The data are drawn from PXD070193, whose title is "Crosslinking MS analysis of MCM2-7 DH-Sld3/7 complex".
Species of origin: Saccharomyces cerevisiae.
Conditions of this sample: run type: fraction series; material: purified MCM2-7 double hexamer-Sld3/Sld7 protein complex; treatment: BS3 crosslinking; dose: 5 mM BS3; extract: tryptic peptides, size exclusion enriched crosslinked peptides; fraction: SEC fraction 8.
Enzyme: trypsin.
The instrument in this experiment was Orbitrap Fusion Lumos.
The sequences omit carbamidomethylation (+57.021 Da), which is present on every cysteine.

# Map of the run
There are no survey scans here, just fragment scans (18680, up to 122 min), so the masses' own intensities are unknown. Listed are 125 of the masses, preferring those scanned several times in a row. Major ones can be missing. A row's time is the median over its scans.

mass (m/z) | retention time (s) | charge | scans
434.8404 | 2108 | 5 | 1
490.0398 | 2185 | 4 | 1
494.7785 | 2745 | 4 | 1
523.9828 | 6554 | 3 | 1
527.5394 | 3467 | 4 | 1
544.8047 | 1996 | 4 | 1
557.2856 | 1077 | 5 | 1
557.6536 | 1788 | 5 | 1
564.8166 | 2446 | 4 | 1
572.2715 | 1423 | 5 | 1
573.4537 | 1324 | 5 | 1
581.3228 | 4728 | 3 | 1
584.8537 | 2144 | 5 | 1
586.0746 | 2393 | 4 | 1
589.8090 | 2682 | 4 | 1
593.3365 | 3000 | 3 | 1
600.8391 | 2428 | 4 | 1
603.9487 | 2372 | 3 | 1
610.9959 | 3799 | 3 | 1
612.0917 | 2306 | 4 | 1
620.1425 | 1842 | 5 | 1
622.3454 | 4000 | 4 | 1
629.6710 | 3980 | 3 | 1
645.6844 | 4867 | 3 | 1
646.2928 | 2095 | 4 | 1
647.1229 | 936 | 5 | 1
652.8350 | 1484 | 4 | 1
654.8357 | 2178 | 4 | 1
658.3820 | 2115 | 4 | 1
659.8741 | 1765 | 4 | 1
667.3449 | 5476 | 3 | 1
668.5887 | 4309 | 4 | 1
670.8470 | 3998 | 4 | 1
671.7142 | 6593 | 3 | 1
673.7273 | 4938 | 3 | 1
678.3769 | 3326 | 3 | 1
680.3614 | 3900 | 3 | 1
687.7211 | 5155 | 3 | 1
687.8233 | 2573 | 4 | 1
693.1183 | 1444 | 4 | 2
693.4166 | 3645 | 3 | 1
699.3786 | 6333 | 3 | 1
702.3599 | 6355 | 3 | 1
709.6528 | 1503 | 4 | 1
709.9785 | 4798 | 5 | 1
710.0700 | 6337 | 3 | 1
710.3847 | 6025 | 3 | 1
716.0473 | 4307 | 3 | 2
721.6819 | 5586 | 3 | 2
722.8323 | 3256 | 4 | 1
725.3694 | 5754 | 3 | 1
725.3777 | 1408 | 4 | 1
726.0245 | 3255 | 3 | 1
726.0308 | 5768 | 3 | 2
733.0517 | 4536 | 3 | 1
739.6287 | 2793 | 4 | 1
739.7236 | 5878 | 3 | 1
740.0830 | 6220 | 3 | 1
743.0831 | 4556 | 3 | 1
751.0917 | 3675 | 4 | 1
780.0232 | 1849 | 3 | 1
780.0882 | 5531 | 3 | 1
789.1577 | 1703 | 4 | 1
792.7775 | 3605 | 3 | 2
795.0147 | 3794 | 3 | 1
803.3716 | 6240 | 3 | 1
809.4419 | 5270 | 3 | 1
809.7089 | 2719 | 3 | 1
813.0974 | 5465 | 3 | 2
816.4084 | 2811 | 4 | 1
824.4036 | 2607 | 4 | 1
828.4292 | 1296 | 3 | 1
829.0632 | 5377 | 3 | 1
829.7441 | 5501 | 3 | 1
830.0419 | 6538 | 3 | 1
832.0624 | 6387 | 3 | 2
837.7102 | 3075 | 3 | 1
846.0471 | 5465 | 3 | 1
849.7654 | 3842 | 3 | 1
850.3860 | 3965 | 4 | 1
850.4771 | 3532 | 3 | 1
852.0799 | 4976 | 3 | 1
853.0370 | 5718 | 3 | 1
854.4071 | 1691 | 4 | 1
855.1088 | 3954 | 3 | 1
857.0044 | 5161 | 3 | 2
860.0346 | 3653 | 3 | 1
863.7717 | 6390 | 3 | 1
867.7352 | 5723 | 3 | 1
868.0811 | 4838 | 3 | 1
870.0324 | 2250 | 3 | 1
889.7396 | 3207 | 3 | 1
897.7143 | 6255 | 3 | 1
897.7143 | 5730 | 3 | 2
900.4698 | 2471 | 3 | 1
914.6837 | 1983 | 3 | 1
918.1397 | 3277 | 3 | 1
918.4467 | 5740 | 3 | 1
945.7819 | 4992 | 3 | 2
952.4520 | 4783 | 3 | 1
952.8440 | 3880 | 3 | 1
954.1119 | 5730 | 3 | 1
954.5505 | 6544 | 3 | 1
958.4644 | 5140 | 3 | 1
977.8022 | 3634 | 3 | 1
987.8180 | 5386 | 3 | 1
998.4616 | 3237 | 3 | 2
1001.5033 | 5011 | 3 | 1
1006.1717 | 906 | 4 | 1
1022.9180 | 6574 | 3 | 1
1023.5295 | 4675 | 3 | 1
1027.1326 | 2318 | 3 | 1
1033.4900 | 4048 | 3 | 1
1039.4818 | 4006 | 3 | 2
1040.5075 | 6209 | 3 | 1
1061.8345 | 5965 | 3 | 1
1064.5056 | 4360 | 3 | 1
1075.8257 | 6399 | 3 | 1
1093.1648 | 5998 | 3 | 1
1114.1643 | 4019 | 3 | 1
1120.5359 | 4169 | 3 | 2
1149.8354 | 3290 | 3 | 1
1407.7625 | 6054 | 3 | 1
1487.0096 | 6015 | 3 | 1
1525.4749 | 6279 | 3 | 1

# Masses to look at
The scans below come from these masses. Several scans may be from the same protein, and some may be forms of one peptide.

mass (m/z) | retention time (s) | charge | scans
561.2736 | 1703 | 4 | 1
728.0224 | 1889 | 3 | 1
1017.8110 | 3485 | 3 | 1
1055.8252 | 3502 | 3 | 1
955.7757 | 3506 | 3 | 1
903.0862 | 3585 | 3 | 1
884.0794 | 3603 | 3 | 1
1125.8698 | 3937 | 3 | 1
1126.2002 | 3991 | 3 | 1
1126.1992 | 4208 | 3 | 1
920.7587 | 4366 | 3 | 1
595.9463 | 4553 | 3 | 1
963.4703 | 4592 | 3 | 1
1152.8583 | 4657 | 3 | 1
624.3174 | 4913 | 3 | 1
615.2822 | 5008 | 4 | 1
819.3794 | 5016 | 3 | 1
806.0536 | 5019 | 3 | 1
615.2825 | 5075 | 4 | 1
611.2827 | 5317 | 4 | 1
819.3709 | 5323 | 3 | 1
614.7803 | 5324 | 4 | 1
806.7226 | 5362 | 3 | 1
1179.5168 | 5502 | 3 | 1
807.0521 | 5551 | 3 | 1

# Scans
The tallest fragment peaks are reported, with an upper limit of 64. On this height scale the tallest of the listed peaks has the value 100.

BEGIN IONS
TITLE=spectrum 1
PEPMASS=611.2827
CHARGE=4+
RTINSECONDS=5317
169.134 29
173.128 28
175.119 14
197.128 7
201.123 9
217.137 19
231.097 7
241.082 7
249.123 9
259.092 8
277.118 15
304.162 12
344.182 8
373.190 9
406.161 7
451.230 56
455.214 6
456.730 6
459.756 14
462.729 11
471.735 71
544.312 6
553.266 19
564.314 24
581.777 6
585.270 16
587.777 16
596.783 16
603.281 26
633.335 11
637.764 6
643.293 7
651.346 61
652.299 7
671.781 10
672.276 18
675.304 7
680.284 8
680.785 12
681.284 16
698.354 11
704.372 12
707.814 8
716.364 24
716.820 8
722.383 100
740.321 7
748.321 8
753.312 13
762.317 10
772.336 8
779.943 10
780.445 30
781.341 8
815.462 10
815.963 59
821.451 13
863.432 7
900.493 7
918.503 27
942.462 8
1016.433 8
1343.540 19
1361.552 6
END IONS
Matched peaks: y6 = 722.383; y5 = 651.346; y3 = 451.230; internal PV-CO = 169.134; internal SL-CO = 173.128; y8 = 918.503; b5 = 603.281; y4 = 564.314; b6 = 716.364; b11-H2O = 1343.540; a2 = 217.137; b5-H2O = 585.270; internal FE = 277.118; y1 = 175.119; y8++ = 459.756; y7 = 821.451; y2 = 304.162; y6-H2O = 704.372; y5-H2O = 633.335; b6-H2O = 698.354; internal SL = 201.123; b3 = 373.190; internal FE-CO = 249.123; y13-H2O++ = 781.341; y12-H2O++ = 716.820; internal TEI = 344.182; internal TE = 231.097; internal PV = 197.128; b7 = 863.432; y8-H2O = 900.493; b11 = 1361.552
Putative peptide: LMQTEIFEEESYPVASLFER + an aluminium ion in place of three protons (+23.958 Da) (site open) (good)
Protein: DNA replication licensing factor MCM3 (MCM3, P24279)

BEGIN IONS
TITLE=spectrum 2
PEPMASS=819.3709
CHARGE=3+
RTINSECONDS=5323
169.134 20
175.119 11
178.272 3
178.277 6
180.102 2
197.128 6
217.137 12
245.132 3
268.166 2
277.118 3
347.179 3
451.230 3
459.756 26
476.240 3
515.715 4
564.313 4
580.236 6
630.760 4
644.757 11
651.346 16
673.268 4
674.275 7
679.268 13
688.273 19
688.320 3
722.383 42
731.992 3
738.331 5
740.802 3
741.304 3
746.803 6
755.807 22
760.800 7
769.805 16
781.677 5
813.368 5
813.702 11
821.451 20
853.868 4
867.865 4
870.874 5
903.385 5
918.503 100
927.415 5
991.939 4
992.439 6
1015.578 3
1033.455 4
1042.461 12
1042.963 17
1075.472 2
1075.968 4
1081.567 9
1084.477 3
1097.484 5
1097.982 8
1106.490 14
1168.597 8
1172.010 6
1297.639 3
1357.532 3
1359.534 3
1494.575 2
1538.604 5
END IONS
Compared with scan 1, the neutral mass is about 13.99 Da heavier. Shared peaks include scan 1's y1, y3, y4, y5, y6, y7, y8 and y8++.
Matched peaks: y8 = 918.503; y6 = 722.383; y8++ = 459.756; internal PV-CO = 169.134; y7 = 821.451; y17++ M+1 = 1042.963; y5 = 651.346; y18++ = 1106.490; a2 = 217.137; y17++ = 1042.461; parent-NH3+++ = 813.702; y1 = 175.119; y9 = 1081.567; y18-NH3++ = 1097.982; y10 = 1168.597; y19++ = 1172.010; y16++ M+1 = 992.439; internal PV = 197.128; b12 = 1538.604; y19+++ = 781.677; parent-H2O+++ = 813.368; y15++ = 927.415; y18-H2O++ = 1097.484; y14++ = 870.874; y16++ = 991.939; y4 = 564.313; y17-H2O++ = 1033.455; internal FE = 277.118; y3 = 451.230; b2 = 245.132; b11-H2O = 1357.532; y11 = 1297.639; internal PVA = 268.166
Putative peptide: LMQTEIFEEESYPVASLFER plus a calcium ion in place of two protons (+37.947 Da), site not determined (good)
Protein: DNA replication licensing factor MCM3 (MCM3, P24279)

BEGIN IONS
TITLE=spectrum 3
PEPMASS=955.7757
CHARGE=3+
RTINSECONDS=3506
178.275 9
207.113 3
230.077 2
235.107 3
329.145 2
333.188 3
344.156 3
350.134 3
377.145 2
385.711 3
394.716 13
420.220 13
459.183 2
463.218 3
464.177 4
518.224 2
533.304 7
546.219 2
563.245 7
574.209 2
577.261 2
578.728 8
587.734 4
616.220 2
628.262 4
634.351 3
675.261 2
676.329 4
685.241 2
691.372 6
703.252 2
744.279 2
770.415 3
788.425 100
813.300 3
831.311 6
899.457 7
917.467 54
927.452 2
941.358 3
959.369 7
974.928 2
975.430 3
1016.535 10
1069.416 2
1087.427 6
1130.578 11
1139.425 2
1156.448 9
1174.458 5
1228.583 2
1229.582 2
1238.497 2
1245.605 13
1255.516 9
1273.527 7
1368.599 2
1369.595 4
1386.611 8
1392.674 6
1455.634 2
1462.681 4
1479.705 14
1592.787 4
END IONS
Matched peaks: y8 = 788.425; y9 = 917.467; y14 = 1479.705; y4 = 420.220; y12 = 1245.605; y8++ = 394.716; y11 = 1130.578; y10 = 1016.535; b12-H2O = 1255.516; b11-H2O = 1156.448; b13 = 1386.611; b12 = 1273.527; b9 = 959.369; y9-H2O = 899.457; y5 = 533.304; b8 = 831.311; y7 = 691.372; b10 = 1087.427; y13 = 1392.674; b11 = 1174.458; y15 = 1592.787; y14-NH3 = 1462.681; internal SFDN = 464.177; b13-NH3 = 1369.595; internal SF-CO = 207.113; internal ISFD = 463.218; b8-H2O = 813.300; y8-H2O++ = 385.711; y6 = 634.351; y3 = 333.188; b9-H2O = 941.358; b4 = 344.156; internal SF = 235.107; y8-H2O = 770.415; internal SFD = 350.134; b13-H2O = 1368.599; internal DN = 230.077; b5 = 459.183; b7-H2O = 685.241; b6 = 574.209; b10-H2O = 1069.416; b14-H2O = 1455.634; y12-NH3 M+1 = 1229.582; y12-NH3 = 1228.583; b7 = 703.252; a6 = 546.219; a7 = 675.261; internal FDN = 377.145; internal DNV = 329.145
Putative peptide: SAGQDDEQQQSVISFDNVEPGTISTGR (firm)
Protein: DNA replication licensing factor MCM3 (MCM3, P24279)

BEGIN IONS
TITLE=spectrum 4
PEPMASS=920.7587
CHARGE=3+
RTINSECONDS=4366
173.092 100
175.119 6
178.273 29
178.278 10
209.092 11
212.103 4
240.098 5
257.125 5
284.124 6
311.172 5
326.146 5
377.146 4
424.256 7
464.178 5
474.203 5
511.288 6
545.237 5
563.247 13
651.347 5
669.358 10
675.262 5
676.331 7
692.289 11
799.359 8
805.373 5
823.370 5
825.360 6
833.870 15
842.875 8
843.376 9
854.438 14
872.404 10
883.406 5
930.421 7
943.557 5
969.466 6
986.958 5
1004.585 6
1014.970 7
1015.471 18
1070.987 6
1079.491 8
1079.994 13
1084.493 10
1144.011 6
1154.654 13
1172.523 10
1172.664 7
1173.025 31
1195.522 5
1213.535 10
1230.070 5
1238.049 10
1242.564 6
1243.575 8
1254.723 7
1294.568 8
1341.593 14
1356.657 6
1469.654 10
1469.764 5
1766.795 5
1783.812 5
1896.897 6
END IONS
Matched peaks: y2 = 173.092; b13 = 1341.593; b9 = 854.438; b12 = 1213.535; b7 = 669.358; b11 = 1084.493; b14 = 1469.654; b4 = 424.256; b10 = 969.466; y3-H2O = 284.124; b18 = 1896.897; b5 = 511.288; internal AGQ = 257.125; internal SFDN = 464.178; b7-H2O = 651.347; b17 = 1783.812; b12-H2O = 1195.522; internal PNV = 311.172; b17-NH3 = 1766.795; internal FDN = 377.146
Putative peptide: LPNVSSAGQDDEQQQSVISFDNVEPG (good)
Protein: DNA replication licensing factor MCM3 (MCM3, P24279)

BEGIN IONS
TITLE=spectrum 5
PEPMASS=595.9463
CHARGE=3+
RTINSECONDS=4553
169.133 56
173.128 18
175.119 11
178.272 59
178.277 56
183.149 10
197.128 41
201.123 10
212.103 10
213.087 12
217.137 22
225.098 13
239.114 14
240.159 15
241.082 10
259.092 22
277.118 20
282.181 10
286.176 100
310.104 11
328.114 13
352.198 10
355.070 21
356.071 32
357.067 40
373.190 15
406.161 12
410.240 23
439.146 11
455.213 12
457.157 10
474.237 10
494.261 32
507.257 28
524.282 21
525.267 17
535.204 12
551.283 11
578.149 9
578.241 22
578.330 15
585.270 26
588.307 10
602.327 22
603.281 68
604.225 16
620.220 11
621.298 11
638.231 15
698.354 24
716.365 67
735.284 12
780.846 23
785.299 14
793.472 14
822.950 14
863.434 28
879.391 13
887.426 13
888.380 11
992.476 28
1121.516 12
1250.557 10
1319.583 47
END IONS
Compared with scan 1, the neutral mass is about 656.28 Da lighter. Recurring here: that scan's b3, b5, b6 and b7.
Matched peaks: y3 = 286.176; b5 = 603.281; b6 = 716.365; b11-H2O = 1319.583; b7 = 863.434; b8 = 992.476; b5-H2O = 585.270; b6-H2O = 698.354; a2 = 217.137; b3 = 373.190; b9 = 1121.516; internal FEEE = 535.204; internal FEE = 406.161; b4 = 474.237; b10 = 1250.557
Putative peptide: LMQTEIFEEESYPVA (firm)
Protein: DNA replication licensing factor MCM3 (MCM3, P24279)

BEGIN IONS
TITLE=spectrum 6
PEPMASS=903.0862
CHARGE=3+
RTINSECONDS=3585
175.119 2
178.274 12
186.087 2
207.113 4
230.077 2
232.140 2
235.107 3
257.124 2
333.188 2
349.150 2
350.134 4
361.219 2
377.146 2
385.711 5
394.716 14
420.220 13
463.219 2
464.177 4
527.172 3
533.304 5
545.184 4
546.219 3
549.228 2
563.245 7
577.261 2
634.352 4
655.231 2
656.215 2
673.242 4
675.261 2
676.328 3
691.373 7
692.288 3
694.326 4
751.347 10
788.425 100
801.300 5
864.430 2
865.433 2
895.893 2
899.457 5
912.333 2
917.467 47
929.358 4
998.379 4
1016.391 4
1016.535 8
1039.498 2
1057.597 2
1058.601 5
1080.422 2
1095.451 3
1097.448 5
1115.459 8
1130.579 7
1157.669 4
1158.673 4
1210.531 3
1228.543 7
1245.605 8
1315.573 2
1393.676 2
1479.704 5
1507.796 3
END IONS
Relative to scan 3, this peptide measures about 158.07 Da lighter. Shared peaks include scan 3's y7, y8, y8++, y9, y10, y11, y12 and y14. Moved by the same mass: scan 3's b4 to 186.087 (b2 here), b7 to 545.184 (b5 here), b8 to 673.242 (b6 here), b9 to 801.300 (b7 here), b10 to 929.358 (b8 here).
Matched peaks: y8 = 788.425; y9 = 917.467; y8++ = 394.716; y4 = 420.220; y12 = 1245.605; y10 = 1016.535; b10 = 1115.459; y11 = 1130.579; b11 = 1228.543; y7 = 691.373; y5 = 533.304; y14 = 1479.704; b7 = 801.300; b10-H2O = 1097.448; y8-H2O++ = 385.711; y9-H2O = 899.457; b8 = 929.358; internal SFDN = 464.177; b6 = 673.242; b9-H2O = 998.379; y6 = 634.352; b9 = 1016.391; b5 = 545.184; internal SF-CO = 207.113; internal SFD = 350.134; b11-H2O = 1210.531; internal SF = 235.107; b5-H2O = 527.172; b2 = 186.087; y3 = 333.188; internal FDN = 377.146; y2 = 232.140; internal DN = 230.077; b12 = 1315.573; b8-NH3 = 912.333; y1 = 175.119; internal ISFD = 463.219; internal QQ = 257.124; b6-H2O = 655.231; b6-NH3 = 656.215
Putative peptide: GQDDEQQQSVISFDNVEPGTISTGR (firm)
Protein: DNA replication licensing factor MCM3 (MCM3, P24279)

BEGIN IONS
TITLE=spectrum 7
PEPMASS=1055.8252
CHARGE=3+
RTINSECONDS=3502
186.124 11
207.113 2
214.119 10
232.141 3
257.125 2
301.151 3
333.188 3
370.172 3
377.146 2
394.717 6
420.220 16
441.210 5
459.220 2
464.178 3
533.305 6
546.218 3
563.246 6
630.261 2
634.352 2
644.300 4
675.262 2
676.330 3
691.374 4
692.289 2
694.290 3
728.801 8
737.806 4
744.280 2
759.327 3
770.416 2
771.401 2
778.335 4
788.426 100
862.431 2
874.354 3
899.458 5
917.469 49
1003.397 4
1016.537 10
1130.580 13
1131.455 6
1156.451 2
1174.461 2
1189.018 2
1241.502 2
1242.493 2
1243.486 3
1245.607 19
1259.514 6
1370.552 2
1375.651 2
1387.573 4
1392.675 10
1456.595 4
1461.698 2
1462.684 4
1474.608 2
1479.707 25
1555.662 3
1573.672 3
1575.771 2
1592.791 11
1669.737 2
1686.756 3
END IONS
Compared with scan 3, the neutral mass is about 300.15 Da heavier. Shared peaks include scan 3's y8++, y9, y10, y11, y12, y13, y14 and y15. Shifted by that mass: scan 3's b4 to 644.300 (b7 here), b5 to 759.327 (b8 here), b6 to 874.354 (b9 here), b7 to 1003.397 (b10 here), b8 to 1131.455 (b11 here).
Matched peaks: y8 = 788.426; y9 = 917.469; y14 = 1479.707; y12 = 1245.607; y4 = 420.220; y11 = 1130.580; y15 = 1592.791; a2 = 186.124; b2 = 214.119; y13 = 1392.675; y10 = 1016.537; b12 = 1259.514; y8++ = 394.717; y5 = 533.305; b11 = 1131.455; y9-H2O = 899.458; b5-H2O = 441.210; b13 = 1387.573; b7 = 644.300; b14-H2O = 1456.595; y14-NH3 = 1462.684; y7 = 691.374; b10 = 1003.397; b15 = 1573.672; b4-H2O = 370.172; b16 = 1686.756; b15-H2O = 1555.662; y3 = 333.188; b8 = 759.327; y2 = 232.141; internal SFDN = 464.178; b12-NH3 M+1 = 1243.486; b9 = 874.354; b3 = 301.151; internal QQ = 257.125; y6 = 634.352; y15-NH3 = 1575.771; b12-NH3 = 1242.493; y14-H2O = 1461.698; b5 = 459.220; b14 = 1474.608; b13-NH3 = 1370.552; y13-NH3 = 1375.651; internal FDN = 377.146; b16-NH3 = 1669.737; y8-H2O = 770.416; y8-NH3 = 771.401; b12-H2O = 1241.502
Putative peptide: NVSSAGQDDEQQQSVISFDNVEPGTISTGR (firm)
Protein: DNA replication licensing factor MCM3 (MCM3, P24279)

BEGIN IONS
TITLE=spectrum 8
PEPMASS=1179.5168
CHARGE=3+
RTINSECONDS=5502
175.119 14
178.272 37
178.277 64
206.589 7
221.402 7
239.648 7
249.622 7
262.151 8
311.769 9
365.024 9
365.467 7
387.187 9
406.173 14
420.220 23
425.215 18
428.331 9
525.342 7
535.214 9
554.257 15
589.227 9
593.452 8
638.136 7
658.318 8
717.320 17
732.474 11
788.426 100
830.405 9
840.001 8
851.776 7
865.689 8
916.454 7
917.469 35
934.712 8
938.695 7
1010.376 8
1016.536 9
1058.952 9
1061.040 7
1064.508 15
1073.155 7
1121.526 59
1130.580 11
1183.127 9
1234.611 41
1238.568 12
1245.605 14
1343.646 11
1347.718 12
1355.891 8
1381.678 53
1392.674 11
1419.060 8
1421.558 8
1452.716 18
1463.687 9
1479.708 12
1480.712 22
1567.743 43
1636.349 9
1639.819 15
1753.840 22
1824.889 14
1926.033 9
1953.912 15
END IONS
Matched peaks: y8 = 788.426; y9 = 917.469; y4 = 420.220; y14 M+1 = 1480.712; y1 = 175.119; y12 = 1245.605; y14 = 1479.708; y11 = 1130.580; y13 = 1392.674; y10 = 1016.536; b13 = 1421.558
Putative peptide: LPNVS(+79.97)SAGQDDEQQQS(+79.97)VISFDNVEPGTISTGR via the M+1 peak (tentative) or LPNVSS(+79.97)AGQDDEQQQS(+79.97)VISFDNVEPGTISTGR via the M+1 peak (speculative) or LPNVS(+79.97)S(+79.97)AGQDDEQQQSVISFDNVEPGTISTGR via the M+1 peak (speculative)
Protein: DNA replication licensing factor MCM3 (MCM3, P24279)

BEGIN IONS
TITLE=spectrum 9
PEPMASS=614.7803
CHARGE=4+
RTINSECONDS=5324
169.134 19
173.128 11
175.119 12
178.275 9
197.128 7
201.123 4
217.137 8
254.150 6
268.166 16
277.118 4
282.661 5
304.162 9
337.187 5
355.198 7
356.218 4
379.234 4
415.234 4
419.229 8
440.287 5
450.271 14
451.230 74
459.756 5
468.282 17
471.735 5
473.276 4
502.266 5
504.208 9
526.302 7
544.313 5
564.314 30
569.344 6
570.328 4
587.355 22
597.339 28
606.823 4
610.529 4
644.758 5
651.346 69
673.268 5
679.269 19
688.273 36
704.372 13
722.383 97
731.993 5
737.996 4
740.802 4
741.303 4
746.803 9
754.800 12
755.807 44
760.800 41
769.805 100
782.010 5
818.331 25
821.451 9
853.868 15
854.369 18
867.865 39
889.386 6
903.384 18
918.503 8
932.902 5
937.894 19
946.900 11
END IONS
Matched peaks: y6 = 722.383; y3 = 451.230; y5 = 651.346; y4 = 564.314; internal PVASL = 468.282; internal PVA = 268.166; y6-H2O = 704.372; y1 = 175.119; y2 = 304.162; y7 = 821.451; y8 = 918.503; internal ASLF = 419.229; a2 = 217.137; internal PVAS = 355.198; y8++ = 459.756; y4++ = 282.661; parent-NH3++++ = 610.529
Putative peptide: LMQTEIFEEESYPVASLFER and a calcium ion in place of two protons (+37.947 Da), position not fixed by the fragments (tentative)
Protein: DNA replication licensing factor MCM3 (MCM3, P24279), if the peptide is right

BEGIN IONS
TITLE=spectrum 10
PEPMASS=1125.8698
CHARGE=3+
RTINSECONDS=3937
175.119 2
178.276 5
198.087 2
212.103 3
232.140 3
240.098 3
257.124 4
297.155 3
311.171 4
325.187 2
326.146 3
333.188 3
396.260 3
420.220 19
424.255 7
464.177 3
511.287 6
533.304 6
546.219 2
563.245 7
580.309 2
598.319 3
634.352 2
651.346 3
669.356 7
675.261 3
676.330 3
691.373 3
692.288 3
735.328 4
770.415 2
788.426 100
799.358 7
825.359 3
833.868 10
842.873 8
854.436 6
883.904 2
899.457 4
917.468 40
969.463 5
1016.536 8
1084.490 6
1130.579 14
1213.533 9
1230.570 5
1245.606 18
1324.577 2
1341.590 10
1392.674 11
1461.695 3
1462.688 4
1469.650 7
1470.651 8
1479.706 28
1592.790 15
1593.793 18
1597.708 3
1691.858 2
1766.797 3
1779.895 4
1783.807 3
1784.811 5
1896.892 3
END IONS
Relative to scan 7, this peptide measures about 210.13 Da heavier. Recurring here: that scan's y8, y9, y10, y11, y12, y13, y14 and y15. Moved by the same mass: that scan's b2 to 424.255 (b4 here), b3 to 511.287 (b5 here), b5 to 669.356 (b7 here), b7 to 854.436 (b9 here), b8 to 969.463 (b10 here).
Matched peaks: y8 = 788.426; y9 = 917.468; y14 = 1479.706; y4 = 420.220; y12 = 1245.606; y15 M+1 = 1593.793; y15 = 1592.790; y11 = 1130.579; y13 = 1392.674; b13 = 1341.590; b12 = 1213.533; y10 = 1016.536; b14 M+1 = 1470.651; b7 = 669.356; b4 = 424.255; b14 = 1469.650; b9 = 854.436; y5 = 533.304; b11 = 1084.490; b5 = 511.287; b10 = 969.463; b17 M+1 = 1784.811; y9-H2O = 899.457; internal QQ = 257.124; internal PNV = 311.171; y14-NH3 = 1462.688; b18 = 1896.892; b15 = 1597.708; b17 = 1783.807; b7-H2O = 651.346; a4 = 396.260; y3 = 333.188; b6 = 598.319; y2 = 232.140; internal PN = 212.103; y7 = 691.373; y14-H2O = 1461.695; internal SFDN = 464.177; b6-H2O = 580.309; y8-H2O = 770.415; b3 = 325.187; y16 = 1691.858; y6 = 634.352; y1 = 175.119
Putative peptide: LPNVSSAGQDDEQQQSVISFDNVEPGTISTGR (firm)
Protein: DNA replication licensing factor MCM3 (MCM3, P24279)

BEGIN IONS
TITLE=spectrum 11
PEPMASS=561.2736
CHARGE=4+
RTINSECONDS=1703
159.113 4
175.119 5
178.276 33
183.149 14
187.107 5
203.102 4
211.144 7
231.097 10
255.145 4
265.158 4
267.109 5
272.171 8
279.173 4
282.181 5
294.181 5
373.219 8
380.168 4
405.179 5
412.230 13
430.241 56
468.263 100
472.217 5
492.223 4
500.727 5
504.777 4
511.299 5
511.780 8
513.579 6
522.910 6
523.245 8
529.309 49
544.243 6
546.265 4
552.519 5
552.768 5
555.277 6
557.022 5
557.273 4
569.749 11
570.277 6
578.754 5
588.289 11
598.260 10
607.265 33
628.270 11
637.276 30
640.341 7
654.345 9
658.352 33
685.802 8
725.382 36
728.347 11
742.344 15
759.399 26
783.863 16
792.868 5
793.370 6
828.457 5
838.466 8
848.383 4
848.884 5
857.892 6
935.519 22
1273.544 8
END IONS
Matched peaks: nothing assigned
Putative peptide: unidentified

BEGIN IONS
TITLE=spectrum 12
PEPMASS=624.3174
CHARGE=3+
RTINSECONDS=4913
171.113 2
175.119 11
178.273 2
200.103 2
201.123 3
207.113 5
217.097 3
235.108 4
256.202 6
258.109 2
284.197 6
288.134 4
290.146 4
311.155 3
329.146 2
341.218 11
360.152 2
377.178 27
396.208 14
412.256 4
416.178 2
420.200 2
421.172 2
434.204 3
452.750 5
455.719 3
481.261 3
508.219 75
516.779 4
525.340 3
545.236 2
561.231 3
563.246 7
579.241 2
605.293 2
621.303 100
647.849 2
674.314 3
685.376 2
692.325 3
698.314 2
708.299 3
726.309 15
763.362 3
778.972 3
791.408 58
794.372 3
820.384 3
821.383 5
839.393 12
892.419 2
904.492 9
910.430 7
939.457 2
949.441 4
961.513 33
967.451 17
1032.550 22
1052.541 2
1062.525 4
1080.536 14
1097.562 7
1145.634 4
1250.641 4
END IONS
Matched peaks: y5 = 621.303; y4 = 508.219; y6 = 791.408; y8 = 961.513; y3 = 377.178; y9 = 1032.550; b9 = 967.451; b6 = 726.309; y6++ = 396.208; b10 = 1080.536; b7 = 839.393; internal GLK(+42.01) = 341.218; y1 = 175.119; y7 = 904.492; b5 = 563.246; b8 = 910.430; internal LK(+42.01) = 284.197; internal LK(+42.01)-CO = 256.202; y7++ = 452.750; b7-H2O = 821.383; a2 = 207.113; y2 = 290.146; internal AGLK(+42.01) = 412.256; b9-H2O = 949.441; b11 = 1250.641; b2 = 235.108; b10-H2O = 1062.525; y9++ = 516.779; y10 = 1145.634; b3-H2O = 288.134; b4 = 434.204; b6-H2O = 708.299; y5++ = 311.155; b2-H2O = 217.097; y8++ = 481.261; internal SAQE = 416.178; internal QEY = 421.172; internal GL = 171.113; internal QE = 258.109; internal AQE = 329.146; b8-H2O = 892.419; internal AQ = 200.103; a10 = 1052.541; b5-H2O = 545.236; a6 = 698.314; a9 = 939.457; y3-NH3 = 360.152
Putative peptide: FSAQEYLAGLK(+42.01)IMSDR (good)
Protein: DNA replication licensing factor MCM3 (MCM3, P24279)

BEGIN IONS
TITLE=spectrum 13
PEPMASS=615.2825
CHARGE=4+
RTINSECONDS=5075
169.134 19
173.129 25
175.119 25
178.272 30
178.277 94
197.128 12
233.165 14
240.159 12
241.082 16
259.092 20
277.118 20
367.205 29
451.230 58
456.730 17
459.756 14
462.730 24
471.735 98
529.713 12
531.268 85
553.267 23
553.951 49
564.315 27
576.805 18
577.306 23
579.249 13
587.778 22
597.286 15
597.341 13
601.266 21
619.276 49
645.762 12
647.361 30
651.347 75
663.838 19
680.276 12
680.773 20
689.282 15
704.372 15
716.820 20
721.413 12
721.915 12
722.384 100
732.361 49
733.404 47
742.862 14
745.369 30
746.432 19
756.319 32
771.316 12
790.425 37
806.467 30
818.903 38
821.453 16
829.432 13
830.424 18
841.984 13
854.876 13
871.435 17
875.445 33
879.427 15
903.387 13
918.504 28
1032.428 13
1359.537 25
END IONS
Relative to scan 1, the neutral mass is about 16.00 Da heavier. The peaks in common include scan 1's y1, y3, y4, y5, y6, y7, y8 and y8++. Moved by the same mass: scan 1's b5 to 619.276, b6 to 732.361, b7 to 879.427.
Matched peaks: y6 = 722.384; y5 = 651.347; y3 = 451.230; b5 = 619.276; b6 = 732.361; y8 = 918.504; y4 = 564.315; y1 = 175.119; b11-H2O = 1359.537; b5-H2O = 601.266; y7 = 821.453; y6-H2O = 704.372; b7 = 879.427; y8++ = 459.756; b8 = 1032.428; y14-H2O++ = 854.876; b2-CH4SO = 197.128
Putative peptide: LM(+15.99)QTEIFEEESYPVASLFER with an aluminium ion in place of three protons (+23.958 Da); the site is not settled (good)
Protein: DNA replication licensing factor MCM3 (MCM3, P24279)

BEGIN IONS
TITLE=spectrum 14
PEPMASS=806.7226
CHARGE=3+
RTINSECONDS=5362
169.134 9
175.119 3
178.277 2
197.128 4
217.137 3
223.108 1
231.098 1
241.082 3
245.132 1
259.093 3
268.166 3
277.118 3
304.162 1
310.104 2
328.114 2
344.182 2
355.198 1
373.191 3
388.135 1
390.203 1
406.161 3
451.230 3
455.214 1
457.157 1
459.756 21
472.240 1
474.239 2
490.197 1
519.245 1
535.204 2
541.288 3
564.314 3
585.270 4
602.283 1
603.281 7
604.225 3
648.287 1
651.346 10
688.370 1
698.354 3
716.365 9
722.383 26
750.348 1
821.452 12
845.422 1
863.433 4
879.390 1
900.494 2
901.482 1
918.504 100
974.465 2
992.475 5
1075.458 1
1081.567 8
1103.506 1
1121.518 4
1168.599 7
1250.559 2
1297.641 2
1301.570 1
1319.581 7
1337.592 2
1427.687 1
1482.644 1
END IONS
Compared with scan 1, the neutral mass is about 23.96 Da lighter. Shared peaks include scan 1's y2, y3, y4, y5, y6, y7, y8 and y8++. Shifted by that mass: scan 1's b11 to 1337.592.
Matched peaks: y8 = 918.504; y6 = 722.383; y8++ = 459.756; y7 = 821.452; y5 = 651.346; internal PV-CO = 169.134; b6 = 716.365; y9 = 1081.567; y10 = 1168.599; b11-H2O = 1319.581; b5 = 603.281; b8 = 992.475; b9 = 1121.518; internal PV = 197.128; b7 = 863.433; b5-H2O = 585.270; internal EE = 259.093; b6-H2O = 698.354; a2 = 217.137; y3 = 451.230; internal FEE = 406.161; y1 = 175.119; b3 = 373.191; internal FE = 277.118; internal PVA = 268.166; internal EE-H2O = 241.082; y4 = 564.314; y9++ = 541.288; internal FEEE = 535.204; y11 = 1297.641; b10 = 1250.559; y8-H2O = 900.494; b11 = 1337.592; b8-H2O = 974.465; internal TEI = 344.182; b4 = 474.239; b9-H2O = 1103.506; b7-H2O = 845.422; b2 = 245.132; internal EEE = 388.135; y8-NH3 = 901.482; b12-H2O = 1482.644; internal QTEI = 472.240; y2 = 304.162; internal MQTE = 490.197; internal PVAS = 355.198; internal EIF = 390.203; internal TE = 231.098; internal EIFE = 519.245; a6 = 688.370
Putative peptide: LMQTEIFEEESYPVASLFER (firm)
Protein: DNA replication licensing factor MCM3 (MCM3, P24279)

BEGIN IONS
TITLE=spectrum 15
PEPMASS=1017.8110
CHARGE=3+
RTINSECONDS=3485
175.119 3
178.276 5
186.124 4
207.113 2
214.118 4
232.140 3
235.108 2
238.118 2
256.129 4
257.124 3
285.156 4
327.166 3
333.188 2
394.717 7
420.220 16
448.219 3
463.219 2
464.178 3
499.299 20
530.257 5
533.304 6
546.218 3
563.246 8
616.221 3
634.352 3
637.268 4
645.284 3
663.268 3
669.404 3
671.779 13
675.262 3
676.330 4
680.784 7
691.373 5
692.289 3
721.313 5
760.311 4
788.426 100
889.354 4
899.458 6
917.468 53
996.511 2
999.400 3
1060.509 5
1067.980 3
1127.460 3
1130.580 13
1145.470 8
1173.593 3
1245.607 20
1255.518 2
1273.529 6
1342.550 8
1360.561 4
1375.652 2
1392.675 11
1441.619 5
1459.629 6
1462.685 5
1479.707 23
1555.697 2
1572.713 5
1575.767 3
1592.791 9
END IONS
Compared with scan 7, this peptide measures about 114.04 Da lighter. The peaks in common include that scan's y8, y8++, y9, y11, y12, y13, y14 and y15. Moved by the same mass: that scan's b7 to 530.257 (b6 here), b8 to 645.284 (b7 here), b9 to 760.311 (b8 here), b10 to 889.354 (b9 here), b12 to 1145.470 (b11 here).
Matched peaks: y8 = 788.426; y9 = 917.468; y14 = 1479.707; y12 = 1245.607; y4 = 420.220; y11 = 1130.580; y13 = 1392.675; y15 = 1592.791; b13-H2O = 1342.550; b11 = 1145.470; y8++ = 394.717; b12 = 1273.529; y5 = 533.304; y9-H2O = 899.458; b14 = 1459.629; b15 = 1572.713; b14-H2O = 1441.619; b6 = 530.257; y7 = 691.373; y14-NH3 = 1462.685; internal NV-CO = 186.124; b9 = 889.354; b13 = 1360.561; internal NV = 214.118; b3-H2O = 256.129; b8 = 760.311; b4-H2O = 327.166; internal SFDN = 464.178; b7 = 645.284; y6 = 634.352; y2 = 232.140; internal QQ = 257.124; b11-H2O = 1127.460; y1 = 175.119; b10-H2O = 999.400; y15-NH3 = 1575.767; internal SF = 235.108; internal SF-CO = 207.113; y3 = 333.188; b15-NH3 = 1555.697; internal ISFD = 463.219; b12-H2O = 1255.518; y13-NH3 = 1375.652
Putative peptide: VSSAGQDDEQQQSVISFDNVEPGTISTGR (firm)
Protein: DNA replication licensing factor MCM3 (MCM3, P24279)

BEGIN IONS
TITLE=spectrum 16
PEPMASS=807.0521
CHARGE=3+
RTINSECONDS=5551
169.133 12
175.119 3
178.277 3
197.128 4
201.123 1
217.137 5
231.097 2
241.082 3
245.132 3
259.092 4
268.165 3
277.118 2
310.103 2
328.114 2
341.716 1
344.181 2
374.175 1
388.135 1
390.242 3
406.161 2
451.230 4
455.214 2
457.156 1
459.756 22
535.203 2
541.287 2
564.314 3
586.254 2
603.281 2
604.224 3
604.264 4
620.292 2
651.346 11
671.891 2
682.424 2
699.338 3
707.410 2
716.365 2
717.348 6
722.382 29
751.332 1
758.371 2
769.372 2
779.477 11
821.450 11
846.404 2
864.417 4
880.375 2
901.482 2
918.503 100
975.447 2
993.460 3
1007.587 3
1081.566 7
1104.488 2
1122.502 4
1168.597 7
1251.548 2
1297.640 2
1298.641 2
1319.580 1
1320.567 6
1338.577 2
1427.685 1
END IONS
Against scan 14, the neutral mass is about 0.99 Da heavier. Shared peaks include scan 14's y6, y7, y8, y8++, y9, y9++, y10 and y11. Shifted by that mass: that scan's b3 to 374.175, b5 to 604.264, b6 to 717.348, b7 to 864.417, b8 to 993.460.
Matched peaks: y8 = 918.503; y6 = 722.382; y8++ = 459.756; internal PV-CO = 169.133; y5 = 651.346; y7 = 821.450; y10 = 1168.597; y9 = 1081.566; b11-H2O = 1320.567; b6 = 717.348; a2 = 217.137; y3 = 451.230; b5 = 604.264; internal PV = 197.128; b9 = 1122.502; b7 = 864.417; internal EE = 259.092; y4 = 564.314; b8 = 993.460; y1 = 175.119; b6-H2O = 699.338; internal PVA = 268.165; b2 = 245.132; internal EE-H2O = 241.082; internal FE = 277.118; b5-H2O = 586.254; internal FEE = 406.161; y9++ = 541.287; y11 M+1 = 1298.641; y11 = 1297.640; b7-H2O = 846.404; b8-H2O = 975.447; internal FEEE = 535.203; b11 = 1338.577; internal Q(+0.98)T = 231.097; b10 = 1251.548; internal TEI = 344.181; b9-H2O = 1104.488; y8-NH3 = 901.482; internal SL = 201.123; internal EEE = 388.135; b3 = 374.175
Putative peptide: LMQ(+0.98)TEIFEEESYPVASLFER (firm)
Protein: DNA replication licensing factor MCM3 (MCM3, P24279)

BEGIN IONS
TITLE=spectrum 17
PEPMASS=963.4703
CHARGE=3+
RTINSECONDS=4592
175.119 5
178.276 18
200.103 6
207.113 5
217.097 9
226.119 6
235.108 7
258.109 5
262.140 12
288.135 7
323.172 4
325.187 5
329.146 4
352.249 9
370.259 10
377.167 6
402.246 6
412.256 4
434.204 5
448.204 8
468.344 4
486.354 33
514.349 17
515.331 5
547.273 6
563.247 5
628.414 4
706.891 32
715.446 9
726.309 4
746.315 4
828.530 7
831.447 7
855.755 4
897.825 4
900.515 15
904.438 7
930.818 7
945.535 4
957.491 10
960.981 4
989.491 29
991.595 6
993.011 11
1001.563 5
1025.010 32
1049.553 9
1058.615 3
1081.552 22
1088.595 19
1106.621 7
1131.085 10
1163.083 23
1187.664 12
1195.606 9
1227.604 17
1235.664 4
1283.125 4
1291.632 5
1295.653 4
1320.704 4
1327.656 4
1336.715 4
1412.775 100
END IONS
Matched peaks: y18++ = 1025.010; y17++ = 989.491; y20++ = 1163.083; y19++ = 1081.552; y21++ = 1227.604; y2 = 262.140; y18-CH4SO++ = 993.011; y17-CH4SO++ = 957.491; y20-CH4SO++ = 1131.085; b2-H2O = 217.097; y21-CH4SO++ = 1195.606; y19-CH4SO++ = 1049.553; y4 = 448.204; b3-H2O = 288.135; b2 = 235.108; y15++ = 904.438; y3 = 377.167; y5 = 547.273; b4 = 434.204; a2 = 207.113; b5 = 563.247; y22++ = 1291.632; y16++ = 960.981; b6 = 726.309; internal AGLK(+42.01) = 412.256; internal AQE = 329.146; y22-NH3++ = 1283.125
Putative peptide: FSAQEYLAGLK(+42.01)IM(+15.99)SDRNNLMVADDK via the M+1 peak (fair) or FSAQEYLAGLK(+42.01)IMSDRNNLM(+15.99)VADDK via the M+1 peak (speculative)
Protein: DNA replication licensing factor MCM3 (MCM3, P24279)

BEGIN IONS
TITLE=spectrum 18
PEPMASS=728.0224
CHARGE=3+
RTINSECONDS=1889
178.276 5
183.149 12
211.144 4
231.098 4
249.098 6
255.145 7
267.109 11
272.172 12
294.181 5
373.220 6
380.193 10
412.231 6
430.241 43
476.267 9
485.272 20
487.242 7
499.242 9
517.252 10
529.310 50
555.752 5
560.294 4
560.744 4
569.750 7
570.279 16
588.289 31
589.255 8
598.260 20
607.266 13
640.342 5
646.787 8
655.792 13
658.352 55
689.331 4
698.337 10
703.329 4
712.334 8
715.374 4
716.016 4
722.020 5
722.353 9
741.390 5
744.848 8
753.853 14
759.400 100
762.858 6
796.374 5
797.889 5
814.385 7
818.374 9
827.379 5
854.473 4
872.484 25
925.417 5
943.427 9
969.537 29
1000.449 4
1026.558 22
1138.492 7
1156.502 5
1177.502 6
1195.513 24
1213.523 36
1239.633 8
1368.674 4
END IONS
Matched peaks: y7 = 759.400; y6 = 658.352; y5 = 529.310; y4 = 430.241; b12 = 1213.523; b5 = 588.289; y9 = 969.537; y8 = 872.484; b12-H2O = 1195.513; y10 = 1026.558; y9++ = 485.272; b12-H2O++ = 598.260; b5-H2O = 570.279; b15-H2O++ = 753.853; b12++ = 607.266; b13++ = 655.792; y2 = 272.172; internal PL-CO = 183.149; b2 = 267.109; b4 = 517.252; b3 = 380.193; y9-H2O++ = 476.267; b16-H2O++ = 818.374; b4-H2O = 499.242; parent-NH3+++ = 722.353; b8 = 943.427; y13 = 1239.633; b14++ = 712.334; b13-H2O++ = 646.787; y2-NH3 = 255.145; b11-H2O++ = 569.750; b11-H2O = 1138.492; b7 = 814.385; b15++ = 762.858; y4-H2O = 412.231; b2-H2O = 249.098; y3 = 373.220; y16++ = 797.889; y7-H2O = 741.390; y6-H2O = 640.342; b7-H2O = 796.374; b8-H2O = 925.417; parent-H2O+++ = 722.020; b16++ = 827.379; b11 = 1156.502; a5 = 560.294; internal TE = 231.098; internal PL = 211.144; y14 = 1368.674; y8-H2O = 854.473; b9 = 1000.449; b14-H2O++ = 703.329
Putative peptide: EHLHAPEEGS(-18.01)SGPLTEVGTPR (tentative) or EHLHAPEEGSS(-18.01)GPLTEVGTPR (tentative)
Protein: DNA replication licensing factor MCM3 (MCM3, P24279)

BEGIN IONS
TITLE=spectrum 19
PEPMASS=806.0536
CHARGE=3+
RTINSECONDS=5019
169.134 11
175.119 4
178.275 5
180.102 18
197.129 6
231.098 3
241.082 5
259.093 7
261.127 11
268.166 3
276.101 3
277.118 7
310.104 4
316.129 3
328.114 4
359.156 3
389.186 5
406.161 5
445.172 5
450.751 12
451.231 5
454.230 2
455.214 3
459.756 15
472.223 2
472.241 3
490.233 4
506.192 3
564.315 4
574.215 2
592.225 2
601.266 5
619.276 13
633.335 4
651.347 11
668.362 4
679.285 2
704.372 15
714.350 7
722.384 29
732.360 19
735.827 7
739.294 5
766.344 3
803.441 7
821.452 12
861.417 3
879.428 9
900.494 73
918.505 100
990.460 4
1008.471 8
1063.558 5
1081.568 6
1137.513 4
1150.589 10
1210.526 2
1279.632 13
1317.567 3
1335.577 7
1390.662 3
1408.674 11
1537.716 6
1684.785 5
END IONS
Matched peaks: nothing assigned
Putative peptide: unknown

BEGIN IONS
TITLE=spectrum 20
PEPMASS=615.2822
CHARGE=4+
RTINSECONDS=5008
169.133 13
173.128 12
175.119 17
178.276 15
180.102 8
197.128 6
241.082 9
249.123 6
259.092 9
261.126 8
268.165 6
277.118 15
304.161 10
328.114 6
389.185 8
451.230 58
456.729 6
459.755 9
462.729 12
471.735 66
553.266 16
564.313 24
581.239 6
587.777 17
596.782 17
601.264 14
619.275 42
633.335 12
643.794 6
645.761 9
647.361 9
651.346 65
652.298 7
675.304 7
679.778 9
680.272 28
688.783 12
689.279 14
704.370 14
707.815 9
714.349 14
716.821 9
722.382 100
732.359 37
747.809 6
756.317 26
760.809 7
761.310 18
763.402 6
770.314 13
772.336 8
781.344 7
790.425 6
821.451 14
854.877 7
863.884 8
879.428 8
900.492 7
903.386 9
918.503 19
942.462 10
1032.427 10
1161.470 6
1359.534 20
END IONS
Same precursor as scan 13. A modification may sit on another residue here, which would move the fragments between the two sites. The peaks in common include scan 13's y1, y3, y4, y5, y6, y7, y8 and y8++.
Matched peaks: y6 = 722.382; y5 = 651.346; y3 = 451.230; b5 = 619.275; b6 = 732.359; y4 = 564.313; b11-H2O = 1359.534; y8 = 918.503; y1 = 175.119; internal FE = 277.118; b5-H2O = 601.264; b6-H2O = 714.349; y6-H2O = 704.370; y7 = 821.451; y5-H2O = 633.335; y2 = 304.161; y12-H2O++ = 716.821; y8++ = 459.755; b3 = 389.185; b7 = 879.428; b2 = 261.126; y14++ = 863.884; y13-H2O++ = 781.344; y8-H2O = 900.492; y14-H2O++ = 854.877; internal PVA = 268.165; b2-CH4SO = 197.128; internal FE-CO = 249.123; b9 = 1161.470
Putative peptide: LM(+15.99)QTEIFEEESYPVASLFER with an aluminium ion in place of three protons (+23.958 Da); the site is not settled (good)
Protein: DNA replication licensing factor MCM3 (MCM3, P24279)

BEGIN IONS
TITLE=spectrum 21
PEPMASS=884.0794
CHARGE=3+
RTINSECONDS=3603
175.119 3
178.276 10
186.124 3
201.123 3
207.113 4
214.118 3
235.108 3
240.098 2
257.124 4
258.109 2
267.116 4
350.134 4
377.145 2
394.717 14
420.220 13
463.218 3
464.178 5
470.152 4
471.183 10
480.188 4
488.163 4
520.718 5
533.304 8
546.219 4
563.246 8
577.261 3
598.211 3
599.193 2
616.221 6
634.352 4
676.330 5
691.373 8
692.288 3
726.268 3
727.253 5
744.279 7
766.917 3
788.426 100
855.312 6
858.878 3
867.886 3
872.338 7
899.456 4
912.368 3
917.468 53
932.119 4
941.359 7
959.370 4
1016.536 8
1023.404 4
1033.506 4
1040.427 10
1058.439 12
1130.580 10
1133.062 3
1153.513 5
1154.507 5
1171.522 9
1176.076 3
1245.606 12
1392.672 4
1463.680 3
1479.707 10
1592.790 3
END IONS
Relative to scan 6, the neutral mass is about 57.02 Da lighter. Recurring here: scan 6's y7, y8, y8++, y9, y10, y11, y12 and y14. Moved by the same mass: scan 6's b5 to 488.163 (b4 here), b6 to 616.221 (b5 here), b7 to 744.279 (b6 here), b8 to 872.338 (b7 here), b9 to 959.370 (b8 here).
Matched peaks: y8 = 788.426; y9 = 917.468; y8++ = 394.717; y4 = 420.220; y12 = 1245.606; b9 = 1058.439; y14 = 1479.707; y11 = 1130.580; b9-H2O = 1040.427; b10 = 1171.522; y7 = 691.373; y10 = 1016.536; y5 = 533.304; b6 = 744.279; b8-H2O = 941.359; b7 = 872.338; b7-NH3 = 855.312; b5 = 616.221; b10-H2O M+1 = 1154.507; b10-H2O = 1153.513; b6-NH3 = 727.253; internal SFDN = 464.178; y13 = 1392.672; y6 = 634.352; internal SF-CO = 207.113; b8 = 959.370; y9-H2O = 899.456; internal QQ = 257.124; b4-H2O = 470.152; internal SFD = 350.134; b4 = 488.163; y1 = 175.119; b5-H2O = 598.211; internal ISFD = 463.218; y15 = 1592.790; internal SF = 235.108; internal NV-CO = 186.124; internal IS = 201.123; b6-H2O = 726.268; internal NV = 214.118; internal EQ = 258.109; internal EQ-H2O = 240.098; internal FDN = 377.145; b5-NH3 = 599.193
Putative peptide: QDDEQQQSVISFDNVEPGTISTGR (firm)
Protein: DNA replication licensing factor MCM3 (MCM3, P24279)

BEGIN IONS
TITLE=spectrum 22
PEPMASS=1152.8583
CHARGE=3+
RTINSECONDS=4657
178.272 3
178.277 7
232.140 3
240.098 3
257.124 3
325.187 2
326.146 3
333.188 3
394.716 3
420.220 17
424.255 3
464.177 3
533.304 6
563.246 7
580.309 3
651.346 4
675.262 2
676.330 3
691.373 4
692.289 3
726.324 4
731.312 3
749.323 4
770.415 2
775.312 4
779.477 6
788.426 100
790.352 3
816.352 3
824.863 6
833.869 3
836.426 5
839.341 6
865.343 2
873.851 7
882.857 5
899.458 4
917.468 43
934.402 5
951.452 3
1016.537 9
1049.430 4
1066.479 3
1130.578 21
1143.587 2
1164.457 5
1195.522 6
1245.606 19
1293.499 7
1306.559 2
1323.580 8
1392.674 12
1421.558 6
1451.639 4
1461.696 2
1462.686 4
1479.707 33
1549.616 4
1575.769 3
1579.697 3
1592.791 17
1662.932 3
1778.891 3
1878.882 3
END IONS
Matched peaks: y8 = 788.426; y9 = 917.468; y14 = 1479.707; y11 = 1130.578; y12 = 1245.606; y4 = 420.220; y15 = 1592.791; y13 = 1392.674; y10 = 1016.537; b13-H3PO4 = 1323.580; b12 = 1293.499; b13 = 1421.558; y5 = 533.304; b12-H3PO4 = 1195.522; b11 = 1164.457; b9 = 934.402; b9-H3PO4 = 836.426; b14-H3PO4 = 1451.639; b14 = 1549.616; b10 = 1049.430; y9-H2O = 899.458; y14-NH3 = 1462.686; b7 = 749.323; y7 = 691.373; b7-H3PO4 = 651.346; b11-H3PO4 = 1066.479; internal QQ = 257.124; b18-H3PO4 = 1878.882; y3 = 333.188; b4 = 424.255; b10-H3PO4 = 951.452; y17 = 1778.891; b7-H2O = 731.312; y2 = 232.140; y15-NH3 = 1575.769; b15-H3PO4 = 1579.697; internal SFDN = 464.177; y8++ = 394.716; b6-H3PO4 = 580.309; y14-H2O = 1461.696; b3 = 325.187; y8-H2O = 770.415
Putative peptide: LPNVS(+79.97)SAGQDDEQQQSVISFDNVEPGTISTGR via the M+1 peak (fair) or LPNVSS(+79.97)AGQDDEQQQSVISFDNVEPGTISTGR via the M+1 peak (speculative)
Protein: DNA replication licensing factor MCM3 (MCM3, P24279)

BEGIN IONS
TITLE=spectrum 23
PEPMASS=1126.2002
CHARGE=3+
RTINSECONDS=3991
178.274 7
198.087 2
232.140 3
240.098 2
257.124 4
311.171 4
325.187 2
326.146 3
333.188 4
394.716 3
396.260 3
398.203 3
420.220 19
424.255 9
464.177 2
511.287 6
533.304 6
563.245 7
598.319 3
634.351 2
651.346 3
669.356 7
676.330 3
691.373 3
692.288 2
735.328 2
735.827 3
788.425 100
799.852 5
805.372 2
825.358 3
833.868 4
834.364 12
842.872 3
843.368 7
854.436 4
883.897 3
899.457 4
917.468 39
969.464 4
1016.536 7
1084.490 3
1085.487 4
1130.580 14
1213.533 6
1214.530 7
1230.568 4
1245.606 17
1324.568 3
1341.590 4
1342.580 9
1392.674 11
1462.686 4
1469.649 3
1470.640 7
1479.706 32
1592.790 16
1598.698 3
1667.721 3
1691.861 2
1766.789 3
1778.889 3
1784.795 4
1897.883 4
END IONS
Compared with scan 10, this peptide measures about 0.99 Da heavier. Shared peaks include scan 10's y9, y10, y11, y12, y13, y14, y15 and y16. Shifted by that mass: that scan's b15 to 1598.698, b17 to 1784.795, b18 to 1897.883.
Matched peaks: y8 = 788.425; y9 = 917.468; y14 = 1479.706; y4 = 420.220; y12 = 1245.606; y15 = 1592.790; y11 = 1130.580; y13 = 1392.674; b4 = 424.255; y10 = 1016.536; b7 = 669.356; b12 M+1 = 1214.530; b12 = 1213.533; y5 = 533.304; b5 = 511.287; y9-H2O = 899.457; internal QQ = 257.124; b9 = 854.436; b18 = 1897.883; internal PNV = 311.171; y14-NH3 = 1462.686; b10 = 969.464; y3 = 333.188; b11 M+1 = 1085.487; b17 = 1784.795; b13 = 1341.590; b13-NH3 = 1324.568; b11 = 1084.490; y7 = 691.373; b7-H2O = 651.346; b6 = 598.319; y2 = 232.140; b17-H2O = 1766.789; y17 = 1778.889; b14 = 1469.649; b15 = 1598.698; b16-H2O = 1667.721; a4 = 396.260; y8++ = 394.716; internal PNVS = 398.203; internal SFDN = 464.177; y16 = 1691.861; y6 = 634.351; b3 = 325.187
Putative peptide: LPNVSSAGQDDEQQQ(+0.98)SVISFDNVEPGTISTGR (tentative) or LPNVSSAGQDDEQ(+0.98)QQSVISFDNVEPGTISTGR (speculative) or LPNVSSAGQDDEQQ(+0.98)QSVISFDNVEPGTISTGR (speculative)
Protein: DNA replication licensing factor MCM3 (MCM3, P24279)

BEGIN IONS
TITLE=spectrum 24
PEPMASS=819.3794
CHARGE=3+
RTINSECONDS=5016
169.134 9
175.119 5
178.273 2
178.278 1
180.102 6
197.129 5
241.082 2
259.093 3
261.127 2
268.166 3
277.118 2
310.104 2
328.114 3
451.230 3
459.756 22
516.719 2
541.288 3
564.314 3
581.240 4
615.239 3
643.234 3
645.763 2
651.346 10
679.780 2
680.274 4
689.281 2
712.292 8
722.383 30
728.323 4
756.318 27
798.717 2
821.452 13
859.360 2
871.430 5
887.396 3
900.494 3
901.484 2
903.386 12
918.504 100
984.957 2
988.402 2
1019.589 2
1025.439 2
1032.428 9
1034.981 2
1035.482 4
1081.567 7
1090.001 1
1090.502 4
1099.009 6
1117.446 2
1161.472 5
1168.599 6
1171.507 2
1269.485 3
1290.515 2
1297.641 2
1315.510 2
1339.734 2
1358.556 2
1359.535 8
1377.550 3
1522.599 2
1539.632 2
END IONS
Relative to scan 20, this peptide measures about 1.98 Da lighter. Shared peaks include scan 20's y1, y3, y4, y5, y6, y7, y8 and y8++.
Matched peaks: y8 = 918.504; y6 = 722.383; y8++ = 459.756; y7 = 821.452; y5 = 651.346; y9 = 1081.567; y10 = 1168.599; b2-CH4SO = 197.129; y1 = 175.119; y18-NH3++ M+1 = 1090.502; y3 = 451.230; internal EE = 259.093; y9++ = 541.288; y4 = 564.314; internal PVA = 268.166; y8-H2O = 900.494; b2 = 261.127; internal EE-H2O = 241.082; internal FE = 277.118; y11 = 1297.641; y8-NH3 = 901.484; y18-NH3++ = 1090.001
Putative peptide: LM(+15.99)QTEIFEEESYPVASLFER, carrying a sodium ion in place of a proton (+21.982 Da) at an undetermined site (good)
Protein: DNA replication licensing factor MCM3 (MCM3, P24279)

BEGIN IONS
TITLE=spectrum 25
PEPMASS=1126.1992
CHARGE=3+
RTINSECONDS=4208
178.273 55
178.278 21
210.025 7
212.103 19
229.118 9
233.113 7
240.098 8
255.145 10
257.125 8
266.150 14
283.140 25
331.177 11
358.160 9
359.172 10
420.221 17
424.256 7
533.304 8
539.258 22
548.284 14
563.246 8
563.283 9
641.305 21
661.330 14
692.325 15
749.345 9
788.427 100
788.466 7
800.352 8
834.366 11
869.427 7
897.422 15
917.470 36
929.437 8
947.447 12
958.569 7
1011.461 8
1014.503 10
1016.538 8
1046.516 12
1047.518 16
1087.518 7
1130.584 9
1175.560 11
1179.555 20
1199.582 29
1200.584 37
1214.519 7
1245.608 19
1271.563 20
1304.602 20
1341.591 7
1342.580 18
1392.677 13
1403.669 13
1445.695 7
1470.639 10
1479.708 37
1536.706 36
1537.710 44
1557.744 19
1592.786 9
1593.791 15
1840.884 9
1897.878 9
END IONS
Relative to scan 10, this peptide measures about 0.99 Da heavier. Shared peaks include scan 10's y8, y9, y10, y11, y12, y13, y14 and y15. Moved by the same mass: scan 10's b12 to 1214.519, b13 to 1342.580, b14 to 1470.639, b18 to 1897.878.
Matched peaks: y8 = 788.427; y14 = 1479.708; y9 = 917.470; y12 = 1245.608; b13 = 1342.580; y4 = 420.221; y15 M+1 = 1593.791; y13 = 1392.677; b14 = 1470.639; y11 = 1130.584; y15 = 1592.786; b18 = 1897.878; y10 = 1016.538; y5 = 533.304; b4 = 424.256; b12 = 1214.519
Putative peptide: LPNVSSAGQ(+0.98)DDEQQQSVISFDNVEPGTISTGR (fair) or LPNVSSAGQDDEQQ(+0.98)QSVISFDNVEPGTISTGR (speculative)
Protein: DNA replication licensing factor MCM3 (MCM3, P24279), if the peptide is right

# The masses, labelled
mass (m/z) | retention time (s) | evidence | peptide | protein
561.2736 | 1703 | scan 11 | not assigned | -
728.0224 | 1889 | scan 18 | EHLHAPEEGS(-18.01)SGPLTEVGTPR (site uncertain) | MCM3
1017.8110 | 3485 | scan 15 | VSSAGQDDEQQQSVISFDNVEPGTISTGR | MCM3
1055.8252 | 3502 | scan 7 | NVSSAGQDDEQQQSVISFDNVEPGTISTGR | MCM3
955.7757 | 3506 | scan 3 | SAGQDDEQQQSVISFDNVEPGTISTGR | MCM3
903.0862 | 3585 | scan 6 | GQDDEQQQSVISFDNVEPGTISTGR | MCM3
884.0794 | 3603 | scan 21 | QDDEQQQSVISFDNVEPGTISTGR | MCM3
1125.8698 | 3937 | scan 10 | LPNVSSAGQDDEQQQSVISFDNVEPGTISTGR | MCM3
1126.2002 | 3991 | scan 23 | LPNVSSAGQDDEQQQ(+0.98)SVISFDNVEPGTISTGR (site uncertain) | MCM3
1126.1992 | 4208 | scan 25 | LPNVSSAGQ(+0.98)DDEQQQSVISFDNVEPGTISTGR (uncertain) | MCM3, if the peptide is right
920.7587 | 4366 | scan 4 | LPNVSSAGQDDEQQQSVISFDNVEPG | MCM3
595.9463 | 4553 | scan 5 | LMQTEIFEEESYPVA | MCM3
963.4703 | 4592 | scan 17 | FSAQEYLAGLK(+42.01)IM(+15.99)SDRNNLMVADDK via the M+1 peak (site uncertain) | MCM3
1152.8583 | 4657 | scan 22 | LPNVS(+79.97)SAGQDDEQQQSVISFDNVEPGTISTGR via the M+1 peak (site uncertain) | MCM3
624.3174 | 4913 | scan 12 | FSAQEYLAGLK(+42.01)IMSDR | MCM3
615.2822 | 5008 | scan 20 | LM(+15.99)QTEIFEEESYPVASLFER with an aluminium ion in place of three protons (+23.958 Da) (unlocalised) | MCM3
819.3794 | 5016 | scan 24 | LM(+15.99)QTEIFEEESYPVASLFER with a sodium ion in place of a proton (+21.982 Da); the site is not settled | MCM3
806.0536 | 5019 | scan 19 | not assigned | -
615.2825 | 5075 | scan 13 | LM(+15.99)QTEIFEEESYPVASLFER with an aluminium ion in place of three protons (+23.958 Da); the site is not settled | MCM3
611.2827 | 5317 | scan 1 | LMQTEIFEEESYPVASLFER + an aluminium ion in place of three protons (+23.958 Da) (site open) | MCM3
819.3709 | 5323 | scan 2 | LMQTEIFEEESYPVASLFER with a calcium ion in place of two protons (+37.947 Da) (unlocalised) | MCM3
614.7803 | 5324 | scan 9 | LMQTEIFEEESYPVASLFER with a calcium ion in place of two protons (+37.947 Da); the site is not settled (only a guess) | MCM3, if the peptide is right
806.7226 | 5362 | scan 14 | LMQTEIFEEESYPVASLFER | MCM3
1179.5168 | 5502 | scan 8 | LPNVS(+79.97)SAGQDDEQQQS(+79.97)VISFDNVEPGTISTGR via the M+1 peak (site uncertain) | MCM3
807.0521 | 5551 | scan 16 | LMQ(+0.98)TEIFEEESYPVASLFER | MCM3

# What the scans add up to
- Scans 1, 2, 3, 4, 5, 6, 7, 8, 10, 12, 13, 14, 15, 16, 17, 18, 20, 21, 22, 23 and 24: 12 peptides of DNA replication licensing factor MCM3 (MCM3, P24279). These scans cover residues 850-902, 913-932 and 943-967 of its 971 residues. Scans 9 and 25 may belong here too.